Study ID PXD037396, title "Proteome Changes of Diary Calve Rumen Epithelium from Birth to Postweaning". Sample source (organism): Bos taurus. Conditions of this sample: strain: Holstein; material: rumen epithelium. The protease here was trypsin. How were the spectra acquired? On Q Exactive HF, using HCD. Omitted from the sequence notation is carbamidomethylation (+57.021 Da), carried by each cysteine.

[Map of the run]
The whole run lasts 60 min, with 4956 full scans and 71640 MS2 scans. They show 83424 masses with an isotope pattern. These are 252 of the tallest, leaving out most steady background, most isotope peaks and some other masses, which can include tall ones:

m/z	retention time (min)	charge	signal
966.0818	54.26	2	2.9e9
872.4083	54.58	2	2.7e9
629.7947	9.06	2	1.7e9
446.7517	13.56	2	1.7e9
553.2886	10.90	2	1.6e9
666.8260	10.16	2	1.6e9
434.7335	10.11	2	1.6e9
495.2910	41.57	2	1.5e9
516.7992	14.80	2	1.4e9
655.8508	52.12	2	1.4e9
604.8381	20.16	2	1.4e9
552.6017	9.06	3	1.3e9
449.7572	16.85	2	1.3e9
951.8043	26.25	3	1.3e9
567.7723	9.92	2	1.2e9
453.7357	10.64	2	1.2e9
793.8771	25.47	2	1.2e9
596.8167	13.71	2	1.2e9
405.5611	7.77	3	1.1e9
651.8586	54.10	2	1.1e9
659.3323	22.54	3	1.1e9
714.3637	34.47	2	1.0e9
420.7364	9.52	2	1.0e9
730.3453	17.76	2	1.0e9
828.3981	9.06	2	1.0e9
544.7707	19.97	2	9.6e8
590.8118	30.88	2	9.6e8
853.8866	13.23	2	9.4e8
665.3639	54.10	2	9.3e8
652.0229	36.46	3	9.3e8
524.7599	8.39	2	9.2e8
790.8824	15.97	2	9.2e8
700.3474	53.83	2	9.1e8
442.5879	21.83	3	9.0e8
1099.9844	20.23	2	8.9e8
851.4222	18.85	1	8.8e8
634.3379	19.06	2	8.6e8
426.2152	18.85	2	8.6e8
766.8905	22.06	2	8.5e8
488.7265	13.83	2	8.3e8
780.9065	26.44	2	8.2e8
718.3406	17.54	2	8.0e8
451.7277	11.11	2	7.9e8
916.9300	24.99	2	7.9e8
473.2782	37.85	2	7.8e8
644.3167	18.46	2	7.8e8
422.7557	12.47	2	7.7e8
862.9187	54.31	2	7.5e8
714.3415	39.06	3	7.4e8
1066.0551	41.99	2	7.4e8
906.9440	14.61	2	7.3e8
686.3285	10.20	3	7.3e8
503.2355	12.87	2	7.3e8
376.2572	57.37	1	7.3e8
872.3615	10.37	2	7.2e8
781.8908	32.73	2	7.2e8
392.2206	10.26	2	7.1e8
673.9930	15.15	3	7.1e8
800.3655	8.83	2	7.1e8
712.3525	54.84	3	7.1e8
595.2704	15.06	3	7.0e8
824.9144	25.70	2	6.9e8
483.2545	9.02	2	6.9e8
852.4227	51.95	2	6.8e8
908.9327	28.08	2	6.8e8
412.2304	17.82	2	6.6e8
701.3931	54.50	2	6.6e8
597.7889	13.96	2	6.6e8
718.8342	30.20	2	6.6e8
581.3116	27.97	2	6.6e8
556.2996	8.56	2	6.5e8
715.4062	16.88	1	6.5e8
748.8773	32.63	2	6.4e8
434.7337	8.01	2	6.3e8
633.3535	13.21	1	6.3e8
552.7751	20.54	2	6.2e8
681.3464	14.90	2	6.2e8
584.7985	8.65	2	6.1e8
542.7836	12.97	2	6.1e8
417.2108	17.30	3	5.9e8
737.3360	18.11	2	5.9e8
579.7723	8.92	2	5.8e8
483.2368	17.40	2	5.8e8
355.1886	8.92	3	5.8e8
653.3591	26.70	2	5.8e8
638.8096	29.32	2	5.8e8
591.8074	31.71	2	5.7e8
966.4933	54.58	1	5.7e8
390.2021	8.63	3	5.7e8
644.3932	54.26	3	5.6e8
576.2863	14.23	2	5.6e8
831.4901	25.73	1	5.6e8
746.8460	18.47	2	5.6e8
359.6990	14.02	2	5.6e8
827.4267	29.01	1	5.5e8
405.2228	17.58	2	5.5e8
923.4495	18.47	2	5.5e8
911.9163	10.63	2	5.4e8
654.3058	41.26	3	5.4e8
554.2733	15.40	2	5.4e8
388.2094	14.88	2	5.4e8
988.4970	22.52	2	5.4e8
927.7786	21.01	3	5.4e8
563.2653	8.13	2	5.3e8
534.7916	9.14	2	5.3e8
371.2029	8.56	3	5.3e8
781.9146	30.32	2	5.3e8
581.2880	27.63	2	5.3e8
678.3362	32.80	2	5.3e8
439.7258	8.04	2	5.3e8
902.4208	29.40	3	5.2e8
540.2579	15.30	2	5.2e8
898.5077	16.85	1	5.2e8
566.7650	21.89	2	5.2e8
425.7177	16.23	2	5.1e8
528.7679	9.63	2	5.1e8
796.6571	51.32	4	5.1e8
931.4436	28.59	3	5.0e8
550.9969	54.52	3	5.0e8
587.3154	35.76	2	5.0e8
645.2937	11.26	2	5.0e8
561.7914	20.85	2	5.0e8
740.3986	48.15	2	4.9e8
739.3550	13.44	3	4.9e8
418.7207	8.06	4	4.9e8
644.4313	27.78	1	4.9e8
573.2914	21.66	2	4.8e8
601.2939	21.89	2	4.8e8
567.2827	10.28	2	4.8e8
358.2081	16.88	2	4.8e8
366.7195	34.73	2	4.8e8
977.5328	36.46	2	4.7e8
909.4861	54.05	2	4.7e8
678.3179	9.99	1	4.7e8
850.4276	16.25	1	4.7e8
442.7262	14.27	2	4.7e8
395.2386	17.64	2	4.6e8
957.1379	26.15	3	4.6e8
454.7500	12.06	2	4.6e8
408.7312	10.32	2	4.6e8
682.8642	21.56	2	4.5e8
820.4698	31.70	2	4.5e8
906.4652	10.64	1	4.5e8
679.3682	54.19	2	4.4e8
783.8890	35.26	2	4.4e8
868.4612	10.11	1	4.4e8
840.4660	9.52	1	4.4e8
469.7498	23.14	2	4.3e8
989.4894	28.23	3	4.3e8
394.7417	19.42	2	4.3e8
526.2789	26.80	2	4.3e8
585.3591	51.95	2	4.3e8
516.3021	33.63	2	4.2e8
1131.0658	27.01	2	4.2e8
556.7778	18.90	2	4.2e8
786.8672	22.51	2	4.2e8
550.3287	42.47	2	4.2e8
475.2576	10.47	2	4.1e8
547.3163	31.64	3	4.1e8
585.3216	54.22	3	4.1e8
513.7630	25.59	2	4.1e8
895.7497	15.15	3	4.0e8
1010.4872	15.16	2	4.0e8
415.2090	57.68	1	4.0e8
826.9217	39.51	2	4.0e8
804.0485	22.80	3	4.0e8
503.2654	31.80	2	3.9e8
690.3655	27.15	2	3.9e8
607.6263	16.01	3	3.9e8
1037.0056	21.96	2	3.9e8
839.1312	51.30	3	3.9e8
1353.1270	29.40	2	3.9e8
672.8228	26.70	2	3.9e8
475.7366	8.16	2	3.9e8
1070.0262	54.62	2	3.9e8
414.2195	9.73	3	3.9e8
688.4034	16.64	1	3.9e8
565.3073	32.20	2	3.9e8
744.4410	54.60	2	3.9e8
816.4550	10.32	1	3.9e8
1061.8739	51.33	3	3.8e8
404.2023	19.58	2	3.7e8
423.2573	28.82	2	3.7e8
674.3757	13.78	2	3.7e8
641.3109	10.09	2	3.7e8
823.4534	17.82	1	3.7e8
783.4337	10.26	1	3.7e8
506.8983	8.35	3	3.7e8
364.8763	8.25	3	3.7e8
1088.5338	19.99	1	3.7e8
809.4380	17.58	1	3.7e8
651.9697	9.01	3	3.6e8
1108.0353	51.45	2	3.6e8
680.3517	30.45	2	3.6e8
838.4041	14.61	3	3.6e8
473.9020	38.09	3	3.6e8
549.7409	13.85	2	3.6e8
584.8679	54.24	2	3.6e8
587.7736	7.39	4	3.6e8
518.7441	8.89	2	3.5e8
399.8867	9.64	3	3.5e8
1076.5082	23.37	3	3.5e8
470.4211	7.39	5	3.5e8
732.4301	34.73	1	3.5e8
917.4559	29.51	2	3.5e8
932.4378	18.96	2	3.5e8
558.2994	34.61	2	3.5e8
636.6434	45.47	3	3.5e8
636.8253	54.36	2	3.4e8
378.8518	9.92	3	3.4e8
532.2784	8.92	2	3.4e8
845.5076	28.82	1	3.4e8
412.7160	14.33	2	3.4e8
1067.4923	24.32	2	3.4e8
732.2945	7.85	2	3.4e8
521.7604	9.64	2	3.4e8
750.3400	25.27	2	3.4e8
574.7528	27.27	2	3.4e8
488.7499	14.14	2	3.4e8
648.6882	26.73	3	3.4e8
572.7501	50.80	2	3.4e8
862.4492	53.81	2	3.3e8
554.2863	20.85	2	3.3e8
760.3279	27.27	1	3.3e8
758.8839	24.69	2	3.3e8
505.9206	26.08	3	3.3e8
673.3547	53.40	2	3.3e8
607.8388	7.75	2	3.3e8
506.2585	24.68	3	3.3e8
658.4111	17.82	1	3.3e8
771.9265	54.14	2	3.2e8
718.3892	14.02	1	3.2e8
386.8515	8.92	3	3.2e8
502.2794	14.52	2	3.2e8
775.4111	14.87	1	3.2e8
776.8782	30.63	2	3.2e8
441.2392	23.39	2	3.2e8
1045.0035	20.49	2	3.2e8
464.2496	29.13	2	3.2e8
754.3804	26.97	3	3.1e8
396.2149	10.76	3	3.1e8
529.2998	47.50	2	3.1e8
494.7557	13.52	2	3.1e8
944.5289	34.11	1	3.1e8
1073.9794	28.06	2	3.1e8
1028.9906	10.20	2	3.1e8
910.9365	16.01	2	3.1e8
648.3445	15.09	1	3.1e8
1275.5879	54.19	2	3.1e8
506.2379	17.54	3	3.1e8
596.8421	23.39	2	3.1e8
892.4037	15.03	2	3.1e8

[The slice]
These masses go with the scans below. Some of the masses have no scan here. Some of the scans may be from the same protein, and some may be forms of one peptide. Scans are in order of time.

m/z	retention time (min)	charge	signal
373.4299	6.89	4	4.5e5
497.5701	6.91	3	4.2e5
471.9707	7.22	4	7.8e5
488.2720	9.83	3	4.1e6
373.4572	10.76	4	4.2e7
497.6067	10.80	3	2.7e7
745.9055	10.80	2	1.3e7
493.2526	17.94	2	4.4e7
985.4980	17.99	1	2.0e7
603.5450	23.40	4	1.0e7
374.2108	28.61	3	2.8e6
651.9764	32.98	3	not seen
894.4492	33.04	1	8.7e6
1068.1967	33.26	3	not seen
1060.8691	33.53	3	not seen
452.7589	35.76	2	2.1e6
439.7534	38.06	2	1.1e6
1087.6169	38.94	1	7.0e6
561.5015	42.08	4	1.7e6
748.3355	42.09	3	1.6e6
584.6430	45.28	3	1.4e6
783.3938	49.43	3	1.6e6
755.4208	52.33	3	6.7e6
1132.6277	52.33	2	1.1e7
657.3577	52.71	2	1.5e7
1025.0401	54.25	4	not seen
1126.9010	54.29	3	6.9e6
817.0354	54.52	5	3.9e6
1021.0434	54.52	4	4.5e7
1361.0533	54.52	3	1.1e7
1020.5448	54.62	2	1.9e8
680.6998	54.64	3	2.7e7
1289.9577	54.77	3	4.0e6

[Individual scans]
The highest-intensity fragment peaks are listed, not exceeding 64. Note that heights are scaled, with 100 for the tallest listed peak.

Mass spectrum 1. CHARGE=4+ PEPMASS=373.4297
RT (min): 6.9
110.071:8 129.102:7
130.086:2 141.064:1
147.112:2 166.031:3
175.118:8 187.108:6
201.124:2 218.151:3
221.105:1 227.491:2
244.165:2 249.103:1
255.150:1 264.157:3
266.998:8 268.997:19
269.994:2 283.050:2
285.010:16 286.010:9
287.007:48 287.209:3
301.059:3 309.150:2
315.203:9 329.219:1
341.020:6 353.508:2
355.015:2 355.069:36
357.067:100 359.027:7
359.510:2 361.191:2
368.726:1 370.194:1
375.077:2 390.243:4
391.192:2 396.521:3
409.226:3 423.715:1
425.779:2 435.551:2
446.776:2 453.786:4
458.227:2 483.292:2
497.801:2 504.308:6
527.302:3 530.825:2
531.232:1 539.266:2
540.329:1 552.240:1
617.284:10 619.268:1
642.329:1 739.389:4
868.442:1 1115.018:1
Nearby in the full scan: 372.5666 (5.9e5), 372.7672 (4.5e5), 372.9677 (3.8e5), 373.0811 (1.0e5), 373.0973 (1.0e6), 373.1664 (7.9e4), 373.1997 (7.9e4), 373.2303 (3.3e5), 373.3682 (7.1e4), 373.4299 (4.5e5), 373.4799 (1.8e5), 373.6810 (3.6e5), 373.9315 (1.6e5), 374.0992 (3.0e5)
Proposed sequence: ADVEHAEPDHSKR
Conf.: good
Ion assignments: 175.118 (y1 +R), 390.243 (y3 +SK), 527.302 (y4 +H), 264.157 (y4^2+), 642.329 (y5 +D), 739.389 (y6 +P), 370.194 (y6^2+), 359.510 (y9^3+ +HAE), 435.551 (y11^3+ +VE), 552.240 (b5), 255.150 (y4-H2O^2+), 361.191 (y6-H2O^2+), 110.071 (imm. H)

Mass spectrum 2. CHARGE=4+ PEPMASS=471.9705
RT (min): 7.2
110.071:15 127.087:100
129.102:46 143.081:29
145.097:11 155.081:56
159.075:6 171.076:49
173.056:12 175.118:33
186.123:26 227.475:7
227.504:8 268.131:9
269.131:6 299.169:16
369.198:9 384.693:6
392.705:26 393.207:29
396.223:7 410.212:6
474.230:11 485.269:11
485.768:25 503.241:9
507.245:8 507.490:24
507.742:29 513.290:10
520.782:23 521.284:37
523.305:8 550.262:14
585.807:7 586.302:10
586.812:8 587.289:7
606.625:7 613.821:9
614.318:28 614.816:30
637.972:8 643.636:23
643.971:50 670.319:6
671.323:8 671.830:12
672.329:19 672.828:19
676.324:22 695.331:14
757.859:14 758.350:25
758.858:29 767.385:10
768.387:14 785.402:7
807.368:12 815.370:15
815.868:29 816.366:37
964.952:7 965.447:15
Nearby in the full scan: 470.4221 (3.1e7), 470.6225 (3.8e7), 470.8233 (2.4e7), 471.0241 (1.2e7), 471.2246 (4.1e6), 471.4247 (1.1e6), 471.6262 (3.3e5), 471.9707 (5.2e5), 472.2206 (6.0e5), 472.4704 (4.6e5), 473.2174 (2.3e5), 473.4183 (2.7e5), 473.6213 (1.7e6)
Proposed sequence: not identified

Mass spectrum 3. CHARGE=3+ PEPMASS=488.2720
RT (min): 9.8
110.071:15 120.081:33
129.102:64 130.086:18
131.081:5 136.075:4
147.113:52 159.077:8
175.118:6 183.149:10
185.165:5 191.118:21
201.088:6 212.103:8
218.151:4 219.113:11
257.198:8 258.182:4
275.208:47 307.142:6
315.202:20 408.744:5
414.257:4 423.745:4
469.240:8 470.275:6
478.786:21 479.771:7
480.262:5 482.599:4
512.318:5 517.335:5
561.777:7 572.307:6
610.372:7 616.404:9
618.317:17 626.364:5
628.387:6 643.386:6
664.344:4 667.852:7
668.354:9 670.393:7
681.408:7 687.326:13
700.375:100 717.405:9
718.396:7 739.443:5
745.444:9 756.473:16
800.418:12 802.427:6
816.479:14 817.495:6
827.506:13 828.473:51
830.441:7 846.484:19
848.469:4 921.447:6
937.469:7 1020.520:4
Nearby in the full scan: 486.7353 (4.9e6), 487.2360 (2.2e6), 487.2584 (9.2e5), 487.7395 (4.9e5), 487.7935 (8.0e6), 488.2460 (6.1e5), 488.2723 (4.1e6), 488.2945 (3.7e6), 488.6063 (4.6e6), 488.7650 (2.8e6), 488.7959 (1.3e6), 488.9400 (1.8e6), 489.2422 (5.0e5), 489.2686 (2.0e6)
Proposed sequence: KVLGQHLDQEPAK
Conf.: firm
Ion assignments: 147.113 (y1 +K), 218.151 (y2 +A), 315.202 (y3 +P), 572.307 (y5 +QE), 687.326 (y6 +D), 800.418 (y7 +L), 937.469 (y8 +H), 469.240 (y8^2+), 561.777 (y10^2+ +GQ), 618.317 (y11^2+ +L), 667.852 (y12^2+ +V), 129.102 (y1-H2O), 130.086 (y1-NH3), 482.599 (precursor-NH3^3+), 110.071 (imm. H), 668.354 (y12^2+ 13C)

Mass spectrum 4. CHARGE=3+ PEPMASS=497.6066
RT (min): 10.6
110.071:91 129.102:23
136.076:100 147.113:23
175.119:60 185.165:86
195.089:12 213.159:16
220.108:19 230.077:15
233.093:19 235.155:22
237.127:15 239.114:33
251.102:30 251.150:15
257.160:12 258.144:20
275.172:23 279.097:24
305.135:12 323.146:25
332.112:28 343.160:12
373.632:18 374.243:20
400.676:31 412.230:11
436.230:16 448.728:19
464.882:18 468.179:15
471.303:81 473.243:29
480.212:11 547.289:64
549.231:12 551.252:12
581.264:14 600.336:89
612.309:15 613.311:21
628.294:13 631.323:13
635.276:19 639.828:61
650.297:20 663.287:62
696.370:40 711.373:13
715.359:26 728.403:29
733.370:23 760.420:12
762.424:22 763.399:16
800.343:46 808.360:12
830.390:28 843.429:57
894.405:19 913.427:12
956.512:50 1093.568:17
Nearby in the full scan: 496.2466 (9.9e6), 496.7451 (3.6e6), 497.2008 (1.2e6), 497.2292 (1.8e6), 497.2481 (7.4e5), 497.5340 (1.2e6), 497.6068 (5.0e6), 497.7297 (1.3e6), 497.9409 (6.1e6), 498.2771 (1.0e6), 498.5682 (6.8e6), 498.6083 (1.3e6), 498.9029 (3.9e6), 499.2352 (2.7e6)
Proposed sequence: VLGQHLDQEPAKR
Conf.: firm
Ion assignments: 175.119 (y1 +R), 471.303 (y4 +PAK), 728.403 (y6 +QE), 843.429 (y7 +D), 956.512 (y8 +L), 1093.568 (y9 +H), 547.289 (y9^2+), 639.828 (y11^2+ +GQ), 696.370 (y12^2+ +L), 213.159 (b2 +VL), 763.399 (b7), 711.373 (y6-NH3), 185.165 (a2), 251.150 (int. HL), 323.146 (int. GQH), 436.230 (int. LGQH), 110.071 (imm. H)

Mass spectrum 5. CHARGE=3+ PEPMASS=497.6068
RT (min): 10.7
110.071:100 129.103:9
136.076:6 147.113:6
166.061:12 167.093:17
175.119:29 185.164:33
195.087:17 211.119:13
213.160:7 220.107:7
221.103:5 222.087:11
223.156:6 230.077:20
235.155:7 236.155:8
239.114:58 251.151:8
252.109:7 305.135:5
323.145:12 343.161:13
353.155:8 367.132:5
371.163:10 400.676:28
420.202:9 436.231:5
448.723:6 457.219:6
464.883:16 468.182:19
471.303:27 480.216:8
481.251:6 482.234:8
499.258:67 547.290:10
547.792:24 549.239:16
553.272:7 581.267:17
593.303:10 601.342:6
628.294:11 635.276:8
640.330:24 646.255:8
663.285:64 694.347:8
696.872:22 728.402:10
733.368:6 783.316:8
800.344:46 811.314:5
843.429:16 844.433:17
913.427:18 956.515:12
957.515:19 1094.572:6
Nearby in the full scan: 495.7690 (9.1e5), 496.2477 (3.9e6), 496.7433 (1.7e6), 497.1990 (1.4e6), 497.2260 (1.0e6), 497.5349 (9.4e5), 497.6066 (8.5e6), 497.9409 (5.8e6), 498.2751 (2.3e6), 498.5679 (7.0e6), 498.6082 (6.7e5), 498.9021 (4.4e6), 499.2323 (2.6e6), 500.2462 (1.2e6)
Same precursor as scan 4 and at about the same time. The peaks in common include that scan's b2, y1, y4, y6, y7, y8 and y9^2+.
Proposed sequence: VLGQHLDQEPAKR
Conf.: firm
Ion assignments: 175.119 (y1 +R), 471.303 (y4 +PAK), 236.155 (y4^2+), 728.402 (y6 +QE), 843.429 (y7 +D), 956.515 (y8 +L), 547.290 (y9^2+ +H), 213.160 (b2 +VL), 185.164 (a2), 323.145 (int. GQH), 436.231 (int. LGQH), 110.071 (imm. H), 844.433 (y7 13C)

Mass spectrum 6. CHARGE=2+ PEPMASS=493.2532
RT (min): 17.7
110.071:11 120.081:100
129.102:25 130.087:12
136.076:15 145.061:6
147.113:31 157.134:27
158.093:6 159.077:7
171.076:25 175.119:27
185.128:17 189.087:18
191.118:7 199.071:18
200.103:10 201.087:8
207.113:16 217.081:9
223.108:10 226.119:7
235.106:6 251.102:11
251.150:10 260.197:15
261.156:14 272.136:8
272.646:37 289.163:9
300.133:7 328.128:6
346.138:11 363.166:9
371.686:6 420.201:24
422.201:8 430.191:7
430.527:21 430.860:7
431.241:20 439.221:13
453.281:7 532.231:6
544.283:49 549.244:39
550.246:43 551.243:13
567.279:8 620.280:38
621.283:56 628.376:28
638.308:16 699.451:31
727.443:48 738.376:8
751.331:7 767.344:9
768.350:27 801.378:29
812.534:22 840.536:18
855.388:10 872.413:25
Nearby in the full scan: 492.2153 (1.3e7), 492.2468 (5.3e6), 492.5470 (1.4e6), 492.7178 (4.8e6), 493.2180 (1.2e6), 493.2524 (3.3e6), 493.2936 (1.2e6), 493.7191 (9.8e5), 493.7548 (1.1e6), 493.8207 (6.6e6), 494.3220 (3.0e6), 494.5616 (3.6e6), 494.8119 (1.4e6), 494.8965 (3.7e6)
Proposed sequence: IAYAQYEK
Conf.: firm
Ion assignments: 147.113 (y1 +K), 439.221 (y3 +YE), 567.279 (y4 +Q), 638.308 (y5 +A), 801.378 (y6 +Y), 872.413 (y7 +A), 185.128 (b2 +IA), 129.102 (y1-H2O), 130.087 (y1-NH3), 550.246 (y4-NH3), 621.283 (y5-NH3), 855.388 (y7-NH3), 157.134 (a2), 363.166 (int. YAQ), 136.076 (imm. Y)

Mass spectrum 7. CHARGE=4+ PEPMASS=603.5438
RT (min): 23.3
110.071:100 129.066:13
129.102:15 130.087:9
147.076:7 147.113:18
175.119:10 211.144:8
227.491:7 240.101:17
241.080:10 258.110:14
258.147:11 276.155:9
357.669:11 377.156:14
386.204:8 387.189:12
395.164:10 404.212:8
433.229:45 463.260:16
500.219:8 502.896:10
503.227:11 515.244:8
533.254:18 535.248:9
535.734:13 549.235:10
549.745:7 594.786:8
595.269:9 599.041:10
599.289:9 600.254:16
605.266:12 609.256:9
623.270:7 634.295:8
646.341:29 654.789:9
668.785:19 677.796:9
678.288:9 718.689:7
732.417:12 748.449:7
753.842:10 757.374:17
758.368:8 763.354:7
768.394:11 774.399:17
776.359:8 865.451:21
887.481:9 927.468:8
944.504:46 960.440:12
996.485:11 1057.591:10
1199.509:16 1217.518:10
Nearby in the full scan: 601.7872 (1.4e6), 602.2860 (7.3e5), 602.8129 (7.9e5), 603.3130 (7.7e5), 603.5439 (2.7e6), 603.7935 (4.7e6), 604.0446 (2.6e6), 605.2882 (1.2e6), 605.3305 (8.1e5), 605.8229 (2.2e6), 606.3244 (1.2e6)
Proposed sequence: EQHVEHQEAEHLGLQLEQEK
Conf.: firm
Ion assignments: 147.113 (y1 +K), 276.155 (y2 +E), 404.212 (y3 +Q), 533.254 (y4 +E), 646.341 (y5 +L), 774.399 (y6 +Q), 887.481 (y7 +L), 944.504 (y8 +G), 1057.591 (y9 +L), 718.689 (y18^3+), 258.110 (b2 +EQ), 395.164 (b3 +H), 623.270 (b5 +VE), 1217.518 (b10), 609.256 (b10^2+), 677.796 (b11^2+ +H), 129.102 (y1-H2O), 130.087 (y1-NH3), 258.147 (y2-H2O), 386.204 (y3-H2O), 387.189 (y3-NH3), 515.244 (y4-H2O), 757.374 (y6-NH3), 927.468 (y8-NH3), 240.101 (b2-H2O), 241.080 (b2-NH3), 377.156 (b3-H2O), 605.266 (b5-H2O), 500.219 (b8-H2O^2+), 535.734 (b9-H2O^2+), 1199.509 (b10-H2O), 600.254 (b10-H2O^2+), 668.785 (b11-H2O^2+), 753.842 (b13-H2O^2+), 599.041 (precursor-H2O^4+), 599.289 (precursor-NH3^4+), 110.071 (imm. H)

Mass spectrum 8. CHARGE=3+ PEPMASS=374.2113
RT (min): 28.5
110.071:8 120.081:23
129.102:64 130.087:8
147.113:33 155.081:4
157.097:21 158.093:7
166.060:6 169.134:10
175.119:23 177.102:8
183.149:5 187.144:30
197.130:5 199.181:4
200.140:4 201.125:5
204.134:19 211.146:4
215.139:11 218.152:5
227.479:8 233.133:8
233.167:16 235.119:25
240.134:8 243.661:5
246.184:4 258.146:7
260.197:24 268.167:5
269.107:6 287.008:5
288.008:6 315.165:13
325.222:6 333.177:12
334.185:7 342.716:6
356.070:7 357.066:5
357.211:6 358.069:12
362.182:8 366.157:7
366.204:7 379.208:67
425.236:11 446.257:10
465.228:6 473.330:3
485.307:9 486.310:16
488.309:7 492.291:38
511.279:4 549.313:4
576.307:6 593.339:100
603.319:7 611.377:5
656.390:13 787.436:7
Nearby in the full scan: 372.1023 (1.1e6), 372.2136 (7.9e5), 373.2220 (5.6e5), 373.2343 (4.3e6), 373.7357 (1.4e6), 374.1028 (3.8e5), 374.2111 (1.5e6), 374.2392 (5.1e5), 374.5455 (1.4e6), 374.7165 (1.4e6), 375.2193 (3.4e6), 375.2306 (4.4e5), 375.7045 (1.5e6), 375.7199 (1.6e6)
Proposed sequence: VPHMPLIEGK
Conf.: firm
Ion assignments: 147.113 (y1 +K), 204.134 (y2 +G), 333.177 (y3 +E), 446.257 (y4 +I), 656.390 (y6 +PL), 787.436 (y7 +M), 511.279 (y9^2+ +PH), 197.130 (b2 +VP), 334.185 (b3 +H), 465.228 (b4 +M), 129.102 (y1-H2O), 130.087 (y1-NH3), 315.165 (y3-H2O), 169.134 (a2), 110.071 (imm. H)

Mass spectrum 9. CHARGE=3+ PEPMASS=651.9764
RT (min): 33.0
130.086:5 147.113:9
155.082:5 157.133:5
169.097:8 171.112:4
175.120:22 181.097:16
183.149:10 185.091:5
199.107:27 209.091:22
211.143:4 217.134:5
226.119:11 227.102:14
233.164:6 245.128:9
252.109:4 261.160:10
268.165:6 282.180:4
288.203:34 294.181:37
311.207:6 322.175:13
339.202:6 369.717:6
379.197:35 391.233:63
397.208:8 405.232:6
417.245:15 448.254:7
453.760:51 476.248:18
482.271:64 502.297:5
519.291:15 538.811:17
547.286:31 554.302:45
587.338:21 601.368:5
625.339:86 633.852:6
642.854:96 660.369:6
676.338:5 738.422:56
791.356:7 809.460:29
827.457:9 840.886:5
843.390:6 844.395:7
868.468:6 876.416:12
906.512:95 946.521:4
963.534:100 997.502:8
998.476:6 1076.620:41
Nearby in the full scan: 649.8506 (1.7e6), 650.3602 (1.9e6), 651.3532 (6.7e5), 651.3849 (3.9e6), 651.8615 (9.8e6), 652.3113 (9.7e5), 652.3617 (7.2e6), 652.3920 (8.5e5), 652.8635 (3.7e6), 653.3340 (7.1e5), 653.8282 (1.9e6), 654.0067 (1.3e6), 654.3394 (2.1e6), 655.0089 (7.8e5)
Proposed sequence: TTAVCQVTDEPEVVVER and a sodium ion in place of a proton (+21.982 Da), position not fixed by the fragments
Conf.: tentative
Ion assignments: 175.120 (y1 +R), 502.297 (y4 +VVE), 601.368 (y5 +V), 827.457 (y7 +PE), 791.356 (y13^2+), 840.886 (y14^2+ +V), 876.416 (y15^2+ +A), 809.460 (y7-H2O), 405.232 (y7-H2O^2+), 185.091 (b2-H2O), 843.390 (b8-H2O), 844.395 (b8-NH3)

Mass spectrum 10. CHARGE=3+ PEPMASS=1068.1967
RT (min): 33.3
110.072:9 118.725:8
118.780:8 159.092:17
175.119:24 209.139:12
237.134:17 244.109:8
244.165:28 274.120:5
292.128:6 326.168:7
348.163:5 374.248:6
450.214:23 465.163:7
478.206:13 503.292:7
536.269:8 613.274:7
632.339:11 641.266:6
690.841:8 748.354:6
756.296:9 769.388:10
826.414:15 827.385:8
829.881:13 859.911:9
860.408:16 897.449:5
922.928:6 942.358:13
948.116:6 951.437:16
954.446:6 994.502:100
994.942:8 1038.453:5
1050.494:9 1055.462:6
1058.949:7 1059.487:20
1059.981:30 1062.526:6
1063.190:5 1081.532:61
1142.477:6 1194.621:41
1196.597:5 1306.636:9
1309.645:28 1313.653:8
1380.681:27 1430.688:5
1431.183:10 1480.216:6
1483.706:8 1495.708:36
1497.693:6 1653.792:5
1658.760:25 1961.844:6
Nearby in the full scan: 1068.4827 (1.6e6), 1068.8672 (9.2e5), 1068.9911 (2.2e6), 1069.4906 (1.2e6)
Proposed sequence: not identified

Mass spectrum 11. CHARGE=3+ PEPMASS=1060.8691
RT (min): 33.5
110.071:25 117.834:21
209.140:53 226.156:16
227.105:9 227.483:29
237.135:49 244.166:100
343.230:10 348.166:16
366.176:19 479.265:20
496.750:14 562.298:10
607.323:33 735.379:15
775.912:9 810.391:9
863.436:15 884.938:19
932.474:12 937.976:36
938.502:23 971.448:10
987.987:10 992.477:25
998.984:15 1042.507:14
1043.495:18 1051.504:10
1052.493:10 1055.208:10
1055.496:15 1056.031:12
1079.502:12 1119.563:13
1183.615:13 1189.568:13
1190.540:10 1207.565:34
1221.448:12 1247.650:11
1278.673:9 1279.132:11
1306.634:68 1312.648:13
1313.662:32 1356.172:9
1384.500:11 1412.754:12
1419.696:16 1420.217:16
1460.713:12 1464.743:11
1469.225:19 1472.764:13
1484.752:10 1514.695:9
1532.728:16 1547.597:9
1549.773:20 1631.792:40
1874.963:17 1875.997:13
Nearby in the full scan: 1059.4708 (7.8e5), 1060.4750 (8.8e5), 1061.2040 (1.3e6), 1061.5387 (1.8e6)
Proposed sequence: HVELQQQESQVPEVHVELQQQESQVPK
Conf.: firm
Ion assignments: 244.166 (y2 +PK), 343.230 (y3 +V), 1313.662 (y11), 1412.754 (y12 +V), 1549.773 (y13 +H), 1874.963 (y16 +PEV), 937.976 (y16^2+), 1472.764 (y25^2+), 237.135 (b2 +HV), 366.176 (b3 +E), 479.265 (b4 +L), 607.323 (b5 +Q), 735.379 (b6 +Q), 863.436 (b7 +Q), 992.477 (b8 +E), 496.750 (b8^2+), 1079.502 (b9 +S), 1207.565 (b10 +Q), 1306.634 (b11 +V), 1532.728 (b13 +PE), 1631.792 (b14 +V), 884.938 (b15^2+ +H), 998.984 (b17^2+ +VE), 1119.563 (b19^2+ +LQ), 1419.696 (b24^2+), 1469.225 (b25^2+ +V), 226.156 (y2-H2O), 1279.132 (y22-NH3^2+), 348.166 (b3-H2O), 1189.568 (b10-H2O), 1190.540 (b10-NH3), 1514.695 (b13-H2O), 1460.713 (b25-NH3^2+), 209.140 (a2), 1055.208 (precursor-NH3^3+), 562.298 (int. PEVHV), 110.071 (imm. H)

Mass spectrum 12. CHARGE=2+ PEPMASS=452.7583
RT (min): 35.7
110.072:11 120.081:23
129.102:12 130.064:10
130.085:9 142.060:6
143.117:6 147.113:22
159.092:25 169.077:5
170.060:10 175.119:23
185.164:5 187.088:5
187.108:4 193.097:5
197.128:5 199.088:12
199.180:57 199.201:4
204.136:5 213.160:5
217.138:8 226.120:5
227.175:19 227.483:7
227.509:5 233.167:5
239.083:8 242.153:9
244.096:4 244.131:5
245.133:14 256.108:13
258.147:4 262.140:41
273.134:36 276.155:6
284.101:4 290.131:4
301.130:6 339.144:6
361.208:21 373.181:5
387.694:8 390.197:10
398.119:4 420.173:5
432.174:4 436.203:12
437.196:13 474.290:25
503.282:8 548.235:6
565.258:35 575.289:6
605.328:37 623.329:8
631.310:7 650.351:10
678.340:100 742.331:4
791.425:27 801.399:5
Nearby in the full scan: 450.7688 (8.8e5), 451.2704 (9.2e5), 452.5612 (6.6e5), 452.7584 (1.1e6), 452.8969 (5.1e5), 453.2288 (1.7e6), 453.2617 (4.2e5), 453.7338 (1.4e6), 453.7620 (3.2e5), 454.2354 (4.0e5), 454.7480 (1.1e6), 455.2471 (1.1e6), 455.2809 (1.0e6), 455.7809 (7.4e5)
Proposed sequence: IIIQMMR
Conf.: firm
Ion assignments: 175.119 (y1 +R), 437.196 (y3 +MM), 565.258 (y4 +Q), 678.340 (y5 +I), 791.425 (y6 +I), 227.175 (b2 +II), 420.173 (y3-NH3), 548.235 (y4-NH3), 199.180 (a2)

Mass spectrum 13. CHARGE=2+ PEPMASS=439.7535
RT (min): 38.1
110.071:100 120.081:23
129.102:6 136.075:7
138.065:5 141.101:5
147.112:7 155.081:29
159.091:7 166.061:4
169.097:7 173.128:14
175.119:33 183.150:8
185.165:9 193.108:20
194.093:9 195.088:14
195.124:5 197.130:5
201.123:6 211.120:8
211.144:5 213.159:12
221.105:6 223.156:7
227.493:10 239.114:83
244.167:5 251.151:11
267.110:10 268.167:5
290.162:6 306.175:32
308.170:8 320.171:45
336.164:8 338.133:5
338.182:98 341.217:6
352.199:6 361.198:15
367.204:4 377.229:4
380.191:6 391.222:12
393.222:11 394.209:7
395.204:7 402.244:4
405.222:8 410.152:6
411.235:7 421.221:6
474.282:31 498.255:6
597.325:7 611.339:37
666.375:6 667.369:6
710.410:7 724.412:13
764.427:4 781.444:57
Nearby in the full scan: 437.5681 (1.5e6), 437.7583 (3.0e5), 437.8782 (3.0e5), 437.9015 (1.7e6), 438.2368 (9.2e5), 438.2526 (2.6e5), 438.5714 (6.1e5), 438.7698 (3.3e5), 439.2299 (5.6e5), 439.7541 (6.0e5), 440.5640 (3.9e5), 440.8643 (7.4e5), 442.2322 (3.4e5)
Proposed sequence: PGLHIWR
Conf.: firm
Ion assignments: 175.119 (y1 +R), 361.198 (y2 +W), 474.282 (y3 +I), 611.339 (y4 +H), 306.175 (y4^2+), 781.444 (y6 +GL), 391.222 (y6^2+), 155.081 (b2 +PG), 268.167 (b3 +L), 405.222 (b4 +H), 764.427 (y6-NH3), 377.229 (a4), 308.170 (int. GLH), 110.071 (imm. H), 159.091 (imm. W)

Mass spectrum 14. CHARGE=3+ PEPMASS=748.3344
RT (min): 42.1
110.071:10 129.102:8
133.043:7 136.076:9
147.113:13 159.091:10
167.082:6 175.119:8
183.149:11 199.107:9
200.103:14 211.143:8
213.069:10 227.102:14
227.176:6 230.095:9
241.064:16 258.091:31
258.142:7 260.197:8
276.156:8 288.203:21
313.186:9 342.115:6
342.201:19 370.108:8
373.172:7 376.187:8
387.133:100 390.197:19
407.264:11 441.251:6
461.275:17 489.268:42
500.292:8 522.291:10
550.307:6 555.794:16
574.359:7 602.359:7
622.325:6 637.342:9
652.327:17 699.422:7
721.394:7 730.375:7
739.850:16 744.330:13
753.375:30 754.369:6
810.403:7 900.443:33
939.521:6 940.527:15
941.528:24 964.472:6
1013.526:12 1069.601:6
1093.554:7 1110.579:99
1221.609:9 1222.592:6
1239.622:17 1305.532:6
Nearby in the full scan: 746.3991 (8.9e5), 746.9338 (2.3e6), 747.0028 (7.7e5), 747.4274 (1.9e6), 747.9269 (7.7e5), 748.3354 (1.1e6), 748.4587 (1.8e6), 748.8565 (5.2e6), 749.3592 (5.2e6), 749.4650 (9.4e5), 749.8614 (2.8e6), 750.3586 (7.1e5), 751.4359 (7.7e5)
Proposed sequence: SQQERDPWYDWDHPDLR
Conf.: good
Ion assignments: 175.119 (y1 +R), 288.203 (y2 +L), 637.342 (y5 +HPD), 744.330 (b6), 110.071 (imm. H), 136.076 (imm. Y), 159.091 (imm. W)
Further peaks fit a co-eluting peptide: CPEPLFTYVNEK, 2+, precursor 748.86. Ions: 147.113 (y1), 258.091 (b2), 276.156 (y2), 387.133 (b3), 390.197 (y3), 489.268 (y4), 652.327 (y5), 753.375 (y6), 900.443 (y7), 1013.526 (y8), 1110.579 (y9), 1239.622 (y10)

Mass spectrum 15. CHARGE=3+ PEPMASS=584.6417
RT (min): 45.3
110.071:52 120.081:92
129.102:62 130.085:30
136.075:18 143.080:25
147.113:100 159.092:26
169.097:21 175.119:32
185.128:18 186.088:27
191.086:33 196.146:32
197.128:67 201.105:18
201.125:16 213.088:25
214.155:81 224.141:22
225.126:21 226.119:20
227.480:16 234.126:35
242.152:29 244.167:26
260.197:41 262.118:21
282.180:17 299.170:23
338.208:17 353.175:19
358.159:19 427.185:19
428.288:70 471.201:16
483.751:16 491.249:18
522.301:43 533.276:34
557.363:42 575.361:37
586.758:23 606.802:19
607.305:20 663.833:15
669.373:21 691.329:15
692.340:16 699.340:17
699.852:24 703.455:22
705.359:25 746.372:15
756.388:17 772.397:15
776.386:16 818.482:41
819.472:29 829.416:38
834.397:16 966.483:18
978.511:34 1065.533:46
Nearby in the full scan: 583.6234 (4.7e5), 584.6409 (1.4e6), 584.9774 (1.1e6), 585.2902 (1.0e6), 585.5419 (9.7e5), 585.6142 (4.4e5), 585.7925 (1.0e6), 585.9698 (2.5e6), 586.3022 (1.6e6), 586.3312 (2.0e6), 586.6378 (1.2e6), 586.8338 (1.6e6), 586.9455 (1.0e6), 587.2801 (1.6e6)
Proposed sequence: QLLANFSCN[Deamidated]KFPAIK
Conf.: firm
Ion assignments: 147.113 (y1 +K), 260.197 (y2 +I), 428.288 (y4 +PA), 575.361 (y5 +F), 703.455 (y6 +K), 818.482 (y7 +N[Deamidated]), 978.511 (y8 +C), 1065.533 (y9 +S), 533.276 (y9^2+), 606.802 (y10^2+ +F), 663.833 (y11^2+ +N), 699.340 (y12^2+ +A), 242.152 (b2 +QL), 129.102 (y1-H2O), 130.085 (y1-NH3), 224.141 (b2-H2O), 225.126 (b2-NH3), 338.208 (b3-NH3), 522.301 (b5-H2O), 669.373 (b6-H2O), 214.155 (a2), 169.097 (int. PA), 185.128 (int. LA), 186.088 (int. AN), 234.126 (int. NF-CO), 262.118 (int. NF), 282.180 (int. PAI), 299.170 (int. LAN), 120.081 (imm. F), 607.305 (y10^2+ 13C)

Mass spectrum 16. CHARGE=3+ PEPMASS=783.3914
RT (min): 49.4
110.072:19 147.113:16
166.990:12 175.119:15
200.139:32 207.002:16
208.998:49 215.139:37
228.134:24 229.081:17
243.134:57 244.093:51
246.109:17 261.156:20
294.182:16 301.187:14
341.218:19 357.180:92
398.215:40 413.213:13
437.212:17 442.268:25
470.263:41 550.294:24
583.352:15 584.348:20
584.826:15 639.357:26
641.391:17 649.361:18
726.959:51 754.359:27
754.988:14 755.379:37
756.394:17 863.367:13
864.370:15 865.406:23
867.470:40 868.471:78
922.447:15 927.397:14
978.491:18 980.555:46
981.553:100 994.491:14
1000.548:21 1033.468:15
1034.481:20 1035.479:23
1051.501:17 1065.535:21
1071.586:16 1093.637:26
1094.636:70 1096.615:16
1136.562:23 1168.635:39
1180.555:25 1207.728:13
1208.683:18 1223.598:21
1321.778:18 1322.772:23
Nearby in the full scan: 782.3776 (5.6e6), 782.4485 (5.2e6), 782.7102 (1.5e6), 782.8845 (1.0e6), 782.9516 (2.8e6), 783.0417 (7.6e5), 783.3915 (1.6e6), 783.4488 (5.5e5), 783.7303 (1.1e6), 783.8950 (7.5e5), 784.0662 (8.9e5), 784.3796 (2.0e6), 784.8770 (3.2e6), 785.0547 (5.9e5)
Proposed sequence: AHVEIVTDGEEPADMIQVLGPK
Conf.: firm
Ion assignments: 147.113 (y1 +K), 301.187 (y3 +GP), 641.391 (y6 +QVL), 1000.548 (y9 +DMI), 1071.586 (y10 +A), 1168.635 (y11 +P), 584.826 (y11^2+), 437.212 (b4), 550.294 (b5 +I), 649.361 (b6 +V), 922.447 (b9 +TDG), 1051.501 (b10 +E), 1180.555 (b11 +E), 110.072 (imm. H)

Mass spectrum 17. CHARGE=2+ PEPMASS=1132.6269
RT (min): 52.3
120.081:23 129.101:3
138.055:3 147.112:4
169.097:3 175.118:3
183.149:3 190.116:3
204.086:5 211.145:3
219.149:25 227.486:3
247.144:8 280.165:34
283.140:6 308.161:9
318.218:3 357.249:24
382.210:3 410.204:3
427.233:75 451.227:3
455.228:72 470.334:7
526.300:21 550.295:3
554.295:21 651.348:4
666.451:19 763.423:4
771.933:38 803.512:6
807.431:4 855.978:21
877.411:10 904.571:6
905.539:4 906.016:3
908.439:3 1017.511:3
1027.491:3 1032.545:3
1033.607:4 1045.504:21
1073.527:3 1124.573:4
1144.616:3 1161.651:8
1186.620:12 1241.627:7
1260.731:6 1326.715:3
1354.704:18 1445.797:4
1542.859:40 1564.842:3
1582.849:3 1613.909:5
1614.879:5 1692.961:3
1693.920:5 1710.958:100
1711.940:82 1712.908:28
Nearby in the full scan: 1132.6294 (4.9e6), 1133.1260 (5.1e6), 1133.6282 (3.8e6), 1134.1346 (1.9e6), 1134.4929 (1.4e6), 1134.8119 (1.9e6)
Proposed sequence: [Gln->pyro-Glu]-QPVFVPAPGQVQETHPVLPLK
Conf.: firm
Ion assignments: 147.112 (y1 +K), 357.249 (y3 +PL), 470.334 (y4 +L), 666.451 (y6 +PV), 803.512 (y7 +H), 904.571 (y8 +T), 1033.607 (y9 +E), 1161.651 (y10 +Q), 1260.731 (y11 +V), 1445.797 (y13 +GQ), 1542.859 (y14 +P), 771.933 (y14^2+), 1613.909 (y15 +A), 1710.958 (y16 +P), 855.978 (y16^2+), 308.161 (b3 +[Gln->pyro-Glu]-QPV), 455.228 (b4 +F), 554.295 (b5 +V), 651.348 (b6 +P), 129.101 (y1-H2O), 1144.616 (y10-NH3), 763.423 (y14-NH3^2+), 1692.961 (y16-H2O), 1693.920 (y16-NH3), 280.165 (a3), 427.233 (a4), 526.300 (a5), 169.097 (int. PA), 183.149 (int. LP-CO), 211.145 (int. LP), 219.149 (int. VF-CO), 247.144 (int. VF), 283.140 (int. PGQ), 382.210 (int. PGQV), 451.227 (int. PAPGQ), 550.295 (int. PAPGQV), 120.081 (imm. F)

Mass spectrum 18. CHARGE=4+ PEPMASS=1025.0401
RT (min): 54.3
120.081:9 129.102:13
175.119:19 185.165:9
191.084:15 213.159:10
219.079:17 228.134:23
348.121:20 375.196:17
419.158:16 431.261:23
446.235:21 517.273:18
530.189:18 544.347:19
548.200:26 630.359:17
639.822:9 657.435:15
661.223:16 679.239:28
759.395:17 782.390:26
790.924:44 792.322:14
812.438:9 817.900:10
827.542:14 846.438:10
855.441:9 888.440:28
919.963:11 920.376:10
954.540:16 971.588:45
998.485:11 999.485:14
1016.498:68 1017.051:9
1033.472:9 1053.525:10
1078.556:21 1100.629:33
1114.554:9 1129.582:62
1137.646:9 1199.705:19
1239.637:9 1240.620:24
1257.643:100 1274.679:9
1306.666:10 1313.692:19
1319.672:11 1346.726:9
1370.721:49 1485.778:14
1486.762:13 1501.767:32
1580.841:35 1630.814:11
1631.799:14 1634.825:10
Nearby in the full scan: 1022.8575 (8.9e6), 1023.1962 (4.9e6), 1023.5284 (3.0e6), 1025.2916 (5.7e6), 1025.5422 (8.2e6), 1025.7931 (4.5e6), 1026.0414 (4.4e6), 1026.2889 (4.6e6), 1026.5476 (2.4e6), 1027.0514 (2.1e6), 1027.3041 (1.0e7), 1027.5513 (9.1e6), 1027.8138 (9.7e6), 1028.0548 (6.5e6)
Proposed sequence: VQKPVNVQMLFSNPLDEPVKDCVLM[Oxidation]VEGSGLLLGNLK
Conf.: good
Ion assignments: 431.261 (y4), 544.347 (y5 +L), 657.435 (y6 +L), 827.542 (y8 +GL), 971.588 (y10 +GS), 1100.629 (y11 +E), 1199.705 (y12 +V), 1346.726 (y13 +M[Oxidation]), 1306.666 (y24^2+), 228.134 (b2 +VQ), 1137.646 (b10), 1485.778 (b13 +FSN), 1319.672 (b23^2+), 129.102 (y1-H2O), 120.081 (imm. F)

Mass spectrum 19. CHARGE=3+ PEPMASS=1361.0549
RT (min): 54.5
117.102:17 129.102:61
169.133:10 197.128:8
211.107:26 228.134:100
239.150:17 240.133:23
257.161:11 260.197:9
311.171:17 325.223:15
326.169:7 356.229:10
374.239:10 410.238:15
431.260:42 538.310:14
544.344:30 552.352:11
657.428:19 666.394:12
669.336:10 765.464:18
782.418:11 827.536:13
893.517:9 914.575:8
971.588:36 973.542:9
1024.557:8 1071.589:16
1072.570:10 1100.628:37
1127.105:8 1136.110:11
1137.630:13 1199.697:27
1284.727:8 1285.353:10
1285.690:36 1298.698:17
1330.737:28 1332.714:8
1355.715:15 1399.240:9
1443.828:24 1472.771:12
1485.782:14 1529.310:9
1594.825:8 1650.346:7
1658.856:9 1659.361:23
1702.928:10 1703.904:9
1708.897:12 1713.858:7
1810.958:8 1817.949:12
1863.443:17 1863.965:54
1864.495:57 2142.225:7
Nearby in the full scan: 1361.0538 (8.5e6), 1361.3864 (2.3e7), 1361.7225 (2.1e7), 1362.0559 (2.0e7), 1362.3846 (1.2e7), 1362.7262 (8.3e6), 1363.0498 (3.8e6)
Compared with scan 18, the neutral mass is about 15.99 Da lighter. Shared peaks include scan 18's b13, y4, y5, y6, y8, y10, y11 and y12. Moved by the same mass, divided by the ion's charge: scan 18's y13 to 1330.737, y24^2+ to 1298.698.
Proposed sequence: VQKPVNVQMLFSNPLDEPVKDCVLMVEGSGLLLGNLK
Conf.: firm
Ion assignments: 260.197 (y2 +LK), 374.239 (y3 +N), 431.260 (y4 +G), 544.344 (y5 +L), 657.428 (y6 +L), 827.536 (y8 +GL), 914.575 (y9 +S), 971.588 (y10 +G), 1100.628 (y11 +E), 1199.697 (y12 +V), 1330.737 (y13 +M), 1443.828 (y14 +L), 1702.928 (y16 +CV), 1817.949 (y17 +D), 973.542 (y18^2+ +K), 1071.589 (y20^2+ +PV), 1136.110 (y21^2+ +E), 1298.698 (y24^2+ +PLD), 1355.715 (y25^2+ +N), 1399.240 (y26^2+ +S), 1472.771 (y27^2+ +F), 1529.310 (y28^2+ +L), 1594.825 (y29^2+ +M), 1658.856 (y30^2+ +Q), 1863.443 (y34^2+), 1285.353 (y35^3+ +K), 228.134 (b2 +VQ), 356.229 (b3 +K), 552.352 (b5 +PV), 666.394 (b6 +N), 765.464 (b7 +V), 893.517 (b8 +Q), 1024.557 (b9 +M), 1137.630 (b10 +L), 1284.727 (b11 +F), 1485.782 (b13 +SN), 1810.958 (b16 +PLD), 129.102 (y1-H2O), 1127.105 (y21-H2O^2+), 1650.346 (y30-NH3^2+), 211.107 (b2-NH3), 169.133 (int. PV-CO), 197.128 (int. PV), 257.161 (int. QK), 311.171 (int. PVN), 325.223 (int. KPV), 326.169 (int. PLD), 410.238 (int. PVNV), 669.336 (int. PVNVQM), 1285.690 (y35^3+ 13C), 1659.361 (y30^2+ 13C)

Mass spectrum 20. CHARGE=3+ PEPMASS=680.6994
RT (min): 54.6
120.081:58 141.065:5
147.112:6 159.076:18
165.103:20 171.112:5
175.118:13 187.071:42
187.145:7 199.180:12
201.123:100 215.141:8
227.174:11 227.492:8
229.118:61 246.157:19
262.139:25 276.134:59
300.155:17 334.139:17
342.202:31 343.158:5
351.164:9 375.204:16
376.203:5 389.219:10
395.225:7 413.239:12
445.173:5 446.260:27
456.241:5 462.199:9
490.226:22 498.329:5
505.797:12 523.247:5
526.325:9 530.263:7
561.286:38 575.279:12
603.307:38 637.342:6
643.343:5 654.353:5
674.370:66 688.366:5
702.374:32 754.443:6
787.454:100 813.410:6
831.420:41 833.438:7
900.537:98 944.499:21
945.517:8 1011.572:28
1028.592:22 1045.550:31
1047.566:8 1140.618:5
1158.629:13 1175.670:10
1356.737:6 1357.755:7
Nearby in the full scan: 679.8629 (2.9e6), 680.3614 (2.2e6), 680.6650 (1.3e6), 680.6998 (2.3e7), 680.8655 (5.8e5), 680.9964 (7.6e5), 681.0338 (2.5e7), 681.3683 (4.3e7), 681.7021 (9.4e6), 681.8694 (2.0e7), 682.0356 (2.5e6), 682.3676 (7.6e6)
Proposed sequence: DIILDNPTLTLEVLDEAR
Conf.: firm
Ion assignments: 175.118 (y1 +R), 246.157 (y2 +A), 490.226 (y4 +DE), 603.307 (y5 +L), 702.374 (y6 +V), 831.420 (y7 +E), 944.499 (y8 +L), 1045.550 (y9 +T), 1158.629 (y10 +L), 1356.737 (y12 +PT), 229.118 (b2 +DI), 342.202 (b3 +I), 813.410 (y7-H2O), 1140.618 (y10-H2O), 201.123 (a2), 343.158 (int. LDN), 413.239 (int. PTLT), 456.241 (int. ILDN), 526.325 (int. PTLTL)

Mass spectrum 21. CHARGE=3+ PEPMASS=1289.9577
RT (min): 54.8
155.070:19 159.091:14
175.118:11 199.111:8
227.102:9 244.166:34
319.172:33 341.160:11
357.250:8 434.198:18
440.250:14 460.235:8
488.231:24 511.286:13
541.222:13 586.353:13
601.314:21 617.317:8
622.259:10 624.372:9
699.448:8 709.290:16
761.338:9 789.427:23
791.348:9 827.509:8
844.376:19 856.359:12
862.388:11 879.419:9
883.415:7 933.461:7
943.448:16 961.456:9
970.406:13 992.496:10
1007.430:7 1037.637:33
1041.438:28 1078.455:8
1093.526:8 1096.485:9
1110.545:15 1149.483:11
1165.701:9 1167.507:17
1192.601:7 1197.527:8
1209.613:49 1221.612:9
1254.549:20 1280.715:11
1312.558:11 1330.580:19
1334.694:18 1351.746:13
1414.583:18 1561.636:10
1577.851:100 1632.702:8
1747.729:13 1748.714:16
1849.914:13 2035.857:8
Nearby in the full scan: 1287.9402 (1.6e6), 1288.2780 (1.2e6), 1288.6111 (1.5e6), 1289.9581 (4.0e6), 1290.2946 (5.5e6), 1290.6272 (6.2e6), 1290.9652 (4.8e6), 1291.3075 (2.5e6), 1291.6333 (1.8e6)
Proposed sequence: DTGLTSSFESAAYPGWFLCTVPEADQPLQITQLPK
Conf.: good
Ion assignments: 244.166 (y2 +PK), 357.250 (y3 +L), 586.353 (y5 +TQ), 699.448 (y6 +I), 827.509 (y7 +Q), 1037.637 (y9 +PL), 1165.701 (y10 +Q), 1280.715 (y11 +D), 1351.746 (y12 +A), 1577.851 (y14 +PE), 789.427 (y14^2+), 1192.601 (y20^2+), 488.231 (b5), 1096.485 (b11), 1167.507 (b12 +A), 1330.580 (b13 +Y), 791.348 (b8-H2O), 1007.430 (b10-H2O), 1078.455 (b11-H2O), 1149.483 (b12-H2O), 1312.558 (b13-H2O), 227.102 (int. PE), 341.160 (int. PGW), 440.250 (int. TQLP), 541.222 (int. PEADQ), 601.314 (int. PGWFL), 761.338 (int. PGWFLC), 159.091 (imm. W)

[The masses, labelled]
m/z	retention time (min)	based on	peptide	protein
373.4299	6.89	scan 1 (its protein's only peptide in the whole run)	ADVEHAEPDHSKR	GRHL1 (rests on one peptide)
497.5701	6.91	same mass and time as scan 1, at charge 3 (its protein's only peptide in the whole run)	ADVEHAEPDHSKR	GRHL1 (rests on one peptide)
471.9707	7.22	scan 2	unknown	-
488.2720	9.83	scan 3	KVLGQHLDQEPAK	IVL
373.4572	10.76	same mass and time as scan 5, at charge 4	VLGQHLDQEPAKR	IVL
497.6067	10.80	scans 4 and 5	VLGQHLDQEPAKR	IVL
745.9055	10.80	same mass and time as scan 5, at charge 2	VLGQHLDQEPAKR	IVL
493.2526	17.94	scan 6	IAYAQYEK	TGM3
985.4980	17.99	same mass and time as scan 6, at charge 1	IAYAQYEK	TGM3
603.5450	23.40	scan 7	EQHVEHQEAEHLGLQLEQEK	a variant or close relative of IVL
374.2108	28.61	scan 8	VPHMPLIEGK	EPB41L2
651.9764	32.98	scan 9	TTAVCQVTDEPEVVVER with a sodium ion in place of a proton (+21.982 Da); the site is not settled (only a guess)	TGM3, if the peptide is right
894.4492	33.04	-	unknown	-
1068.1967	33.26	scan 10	unknown	-
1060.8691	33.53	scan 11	HVELQQQESQVPEVHVELQQQESQVPK	a variant or close relative of IVL
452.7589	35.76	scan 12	IIIQMMR	DGKA
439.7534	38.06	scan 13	PGLHIWR	CAPG
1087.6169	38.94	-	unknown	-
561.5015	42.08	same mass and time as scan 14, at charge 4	SQQERDPWYDWDHPDLR	NDUFB8
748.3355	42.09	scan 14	SQQERDPWYDWDHPDLR	NDUFB8
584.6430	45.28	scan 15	QLLANFSCN[Deamidated]KFPAIK	TGM3
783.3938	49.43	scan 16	AHVEIVTDGEEPADMIQVLGPK	CAPG
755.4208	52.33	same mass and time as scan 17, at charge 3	[Gln->pyro-Glu]-QPVFVPAPGQVQETHPVLPLK	IVL
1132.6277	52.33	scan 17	[Gln->pyro-Glu]-QPVFVPAPGQVQETHPVLPLK	IVL
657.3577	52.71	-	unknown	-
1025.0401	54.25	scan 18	VQKPVNVQMLFSNPLDEPVKDCVLM[Oxidation]VEGSGLLLGNLK	TGM3
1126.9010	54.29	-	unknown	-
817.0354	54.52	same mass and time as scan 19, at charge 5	VQKPVNVQMLFSNPLDEPVKDCVLMVEGSGLLLGNLK	TGM3
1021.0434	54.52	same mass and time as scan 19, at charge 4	VQKPVNVQMLFSNPLDEPVKDCVLMVEGSGLLLGNLK	TGM3
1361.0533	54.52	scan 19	VQKPVNVQMLFSNPLDEPVKDCVLMVEGSGLLLGNLK	TGM3
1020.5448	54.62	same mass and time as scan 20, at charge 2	DIILDNPTLTLEVLDEAR	TGM3
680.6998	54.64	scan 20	DIILDNPTLTLEVLDEAR	TGM3
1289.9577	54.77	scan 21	DTGLTSSFESAAYPGWFLCTVPEADQPLQITQLPK	IL1F5

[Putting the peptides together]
- Scans 3, 4, 5, 7, 11 and 17: 5 peptides of IVL protein (IVL, A6QNU2) or of its close relatives.
- Scans 6, 15, 18, 19 and 20: 4 peptides of Protein-glutamine gamma-glutamyltransferase E (TGM3, A6QP57). These scans cover residues 553-560, 587-641 and 668-682 of its 691 residues. Scan 9 may belong here too.
- Scans 13 and 16: 2 peptides of Macrophage-capping protein (CAPG, Q865V6). These scans cover residues 19-25 and 207-228 of its 349 residues.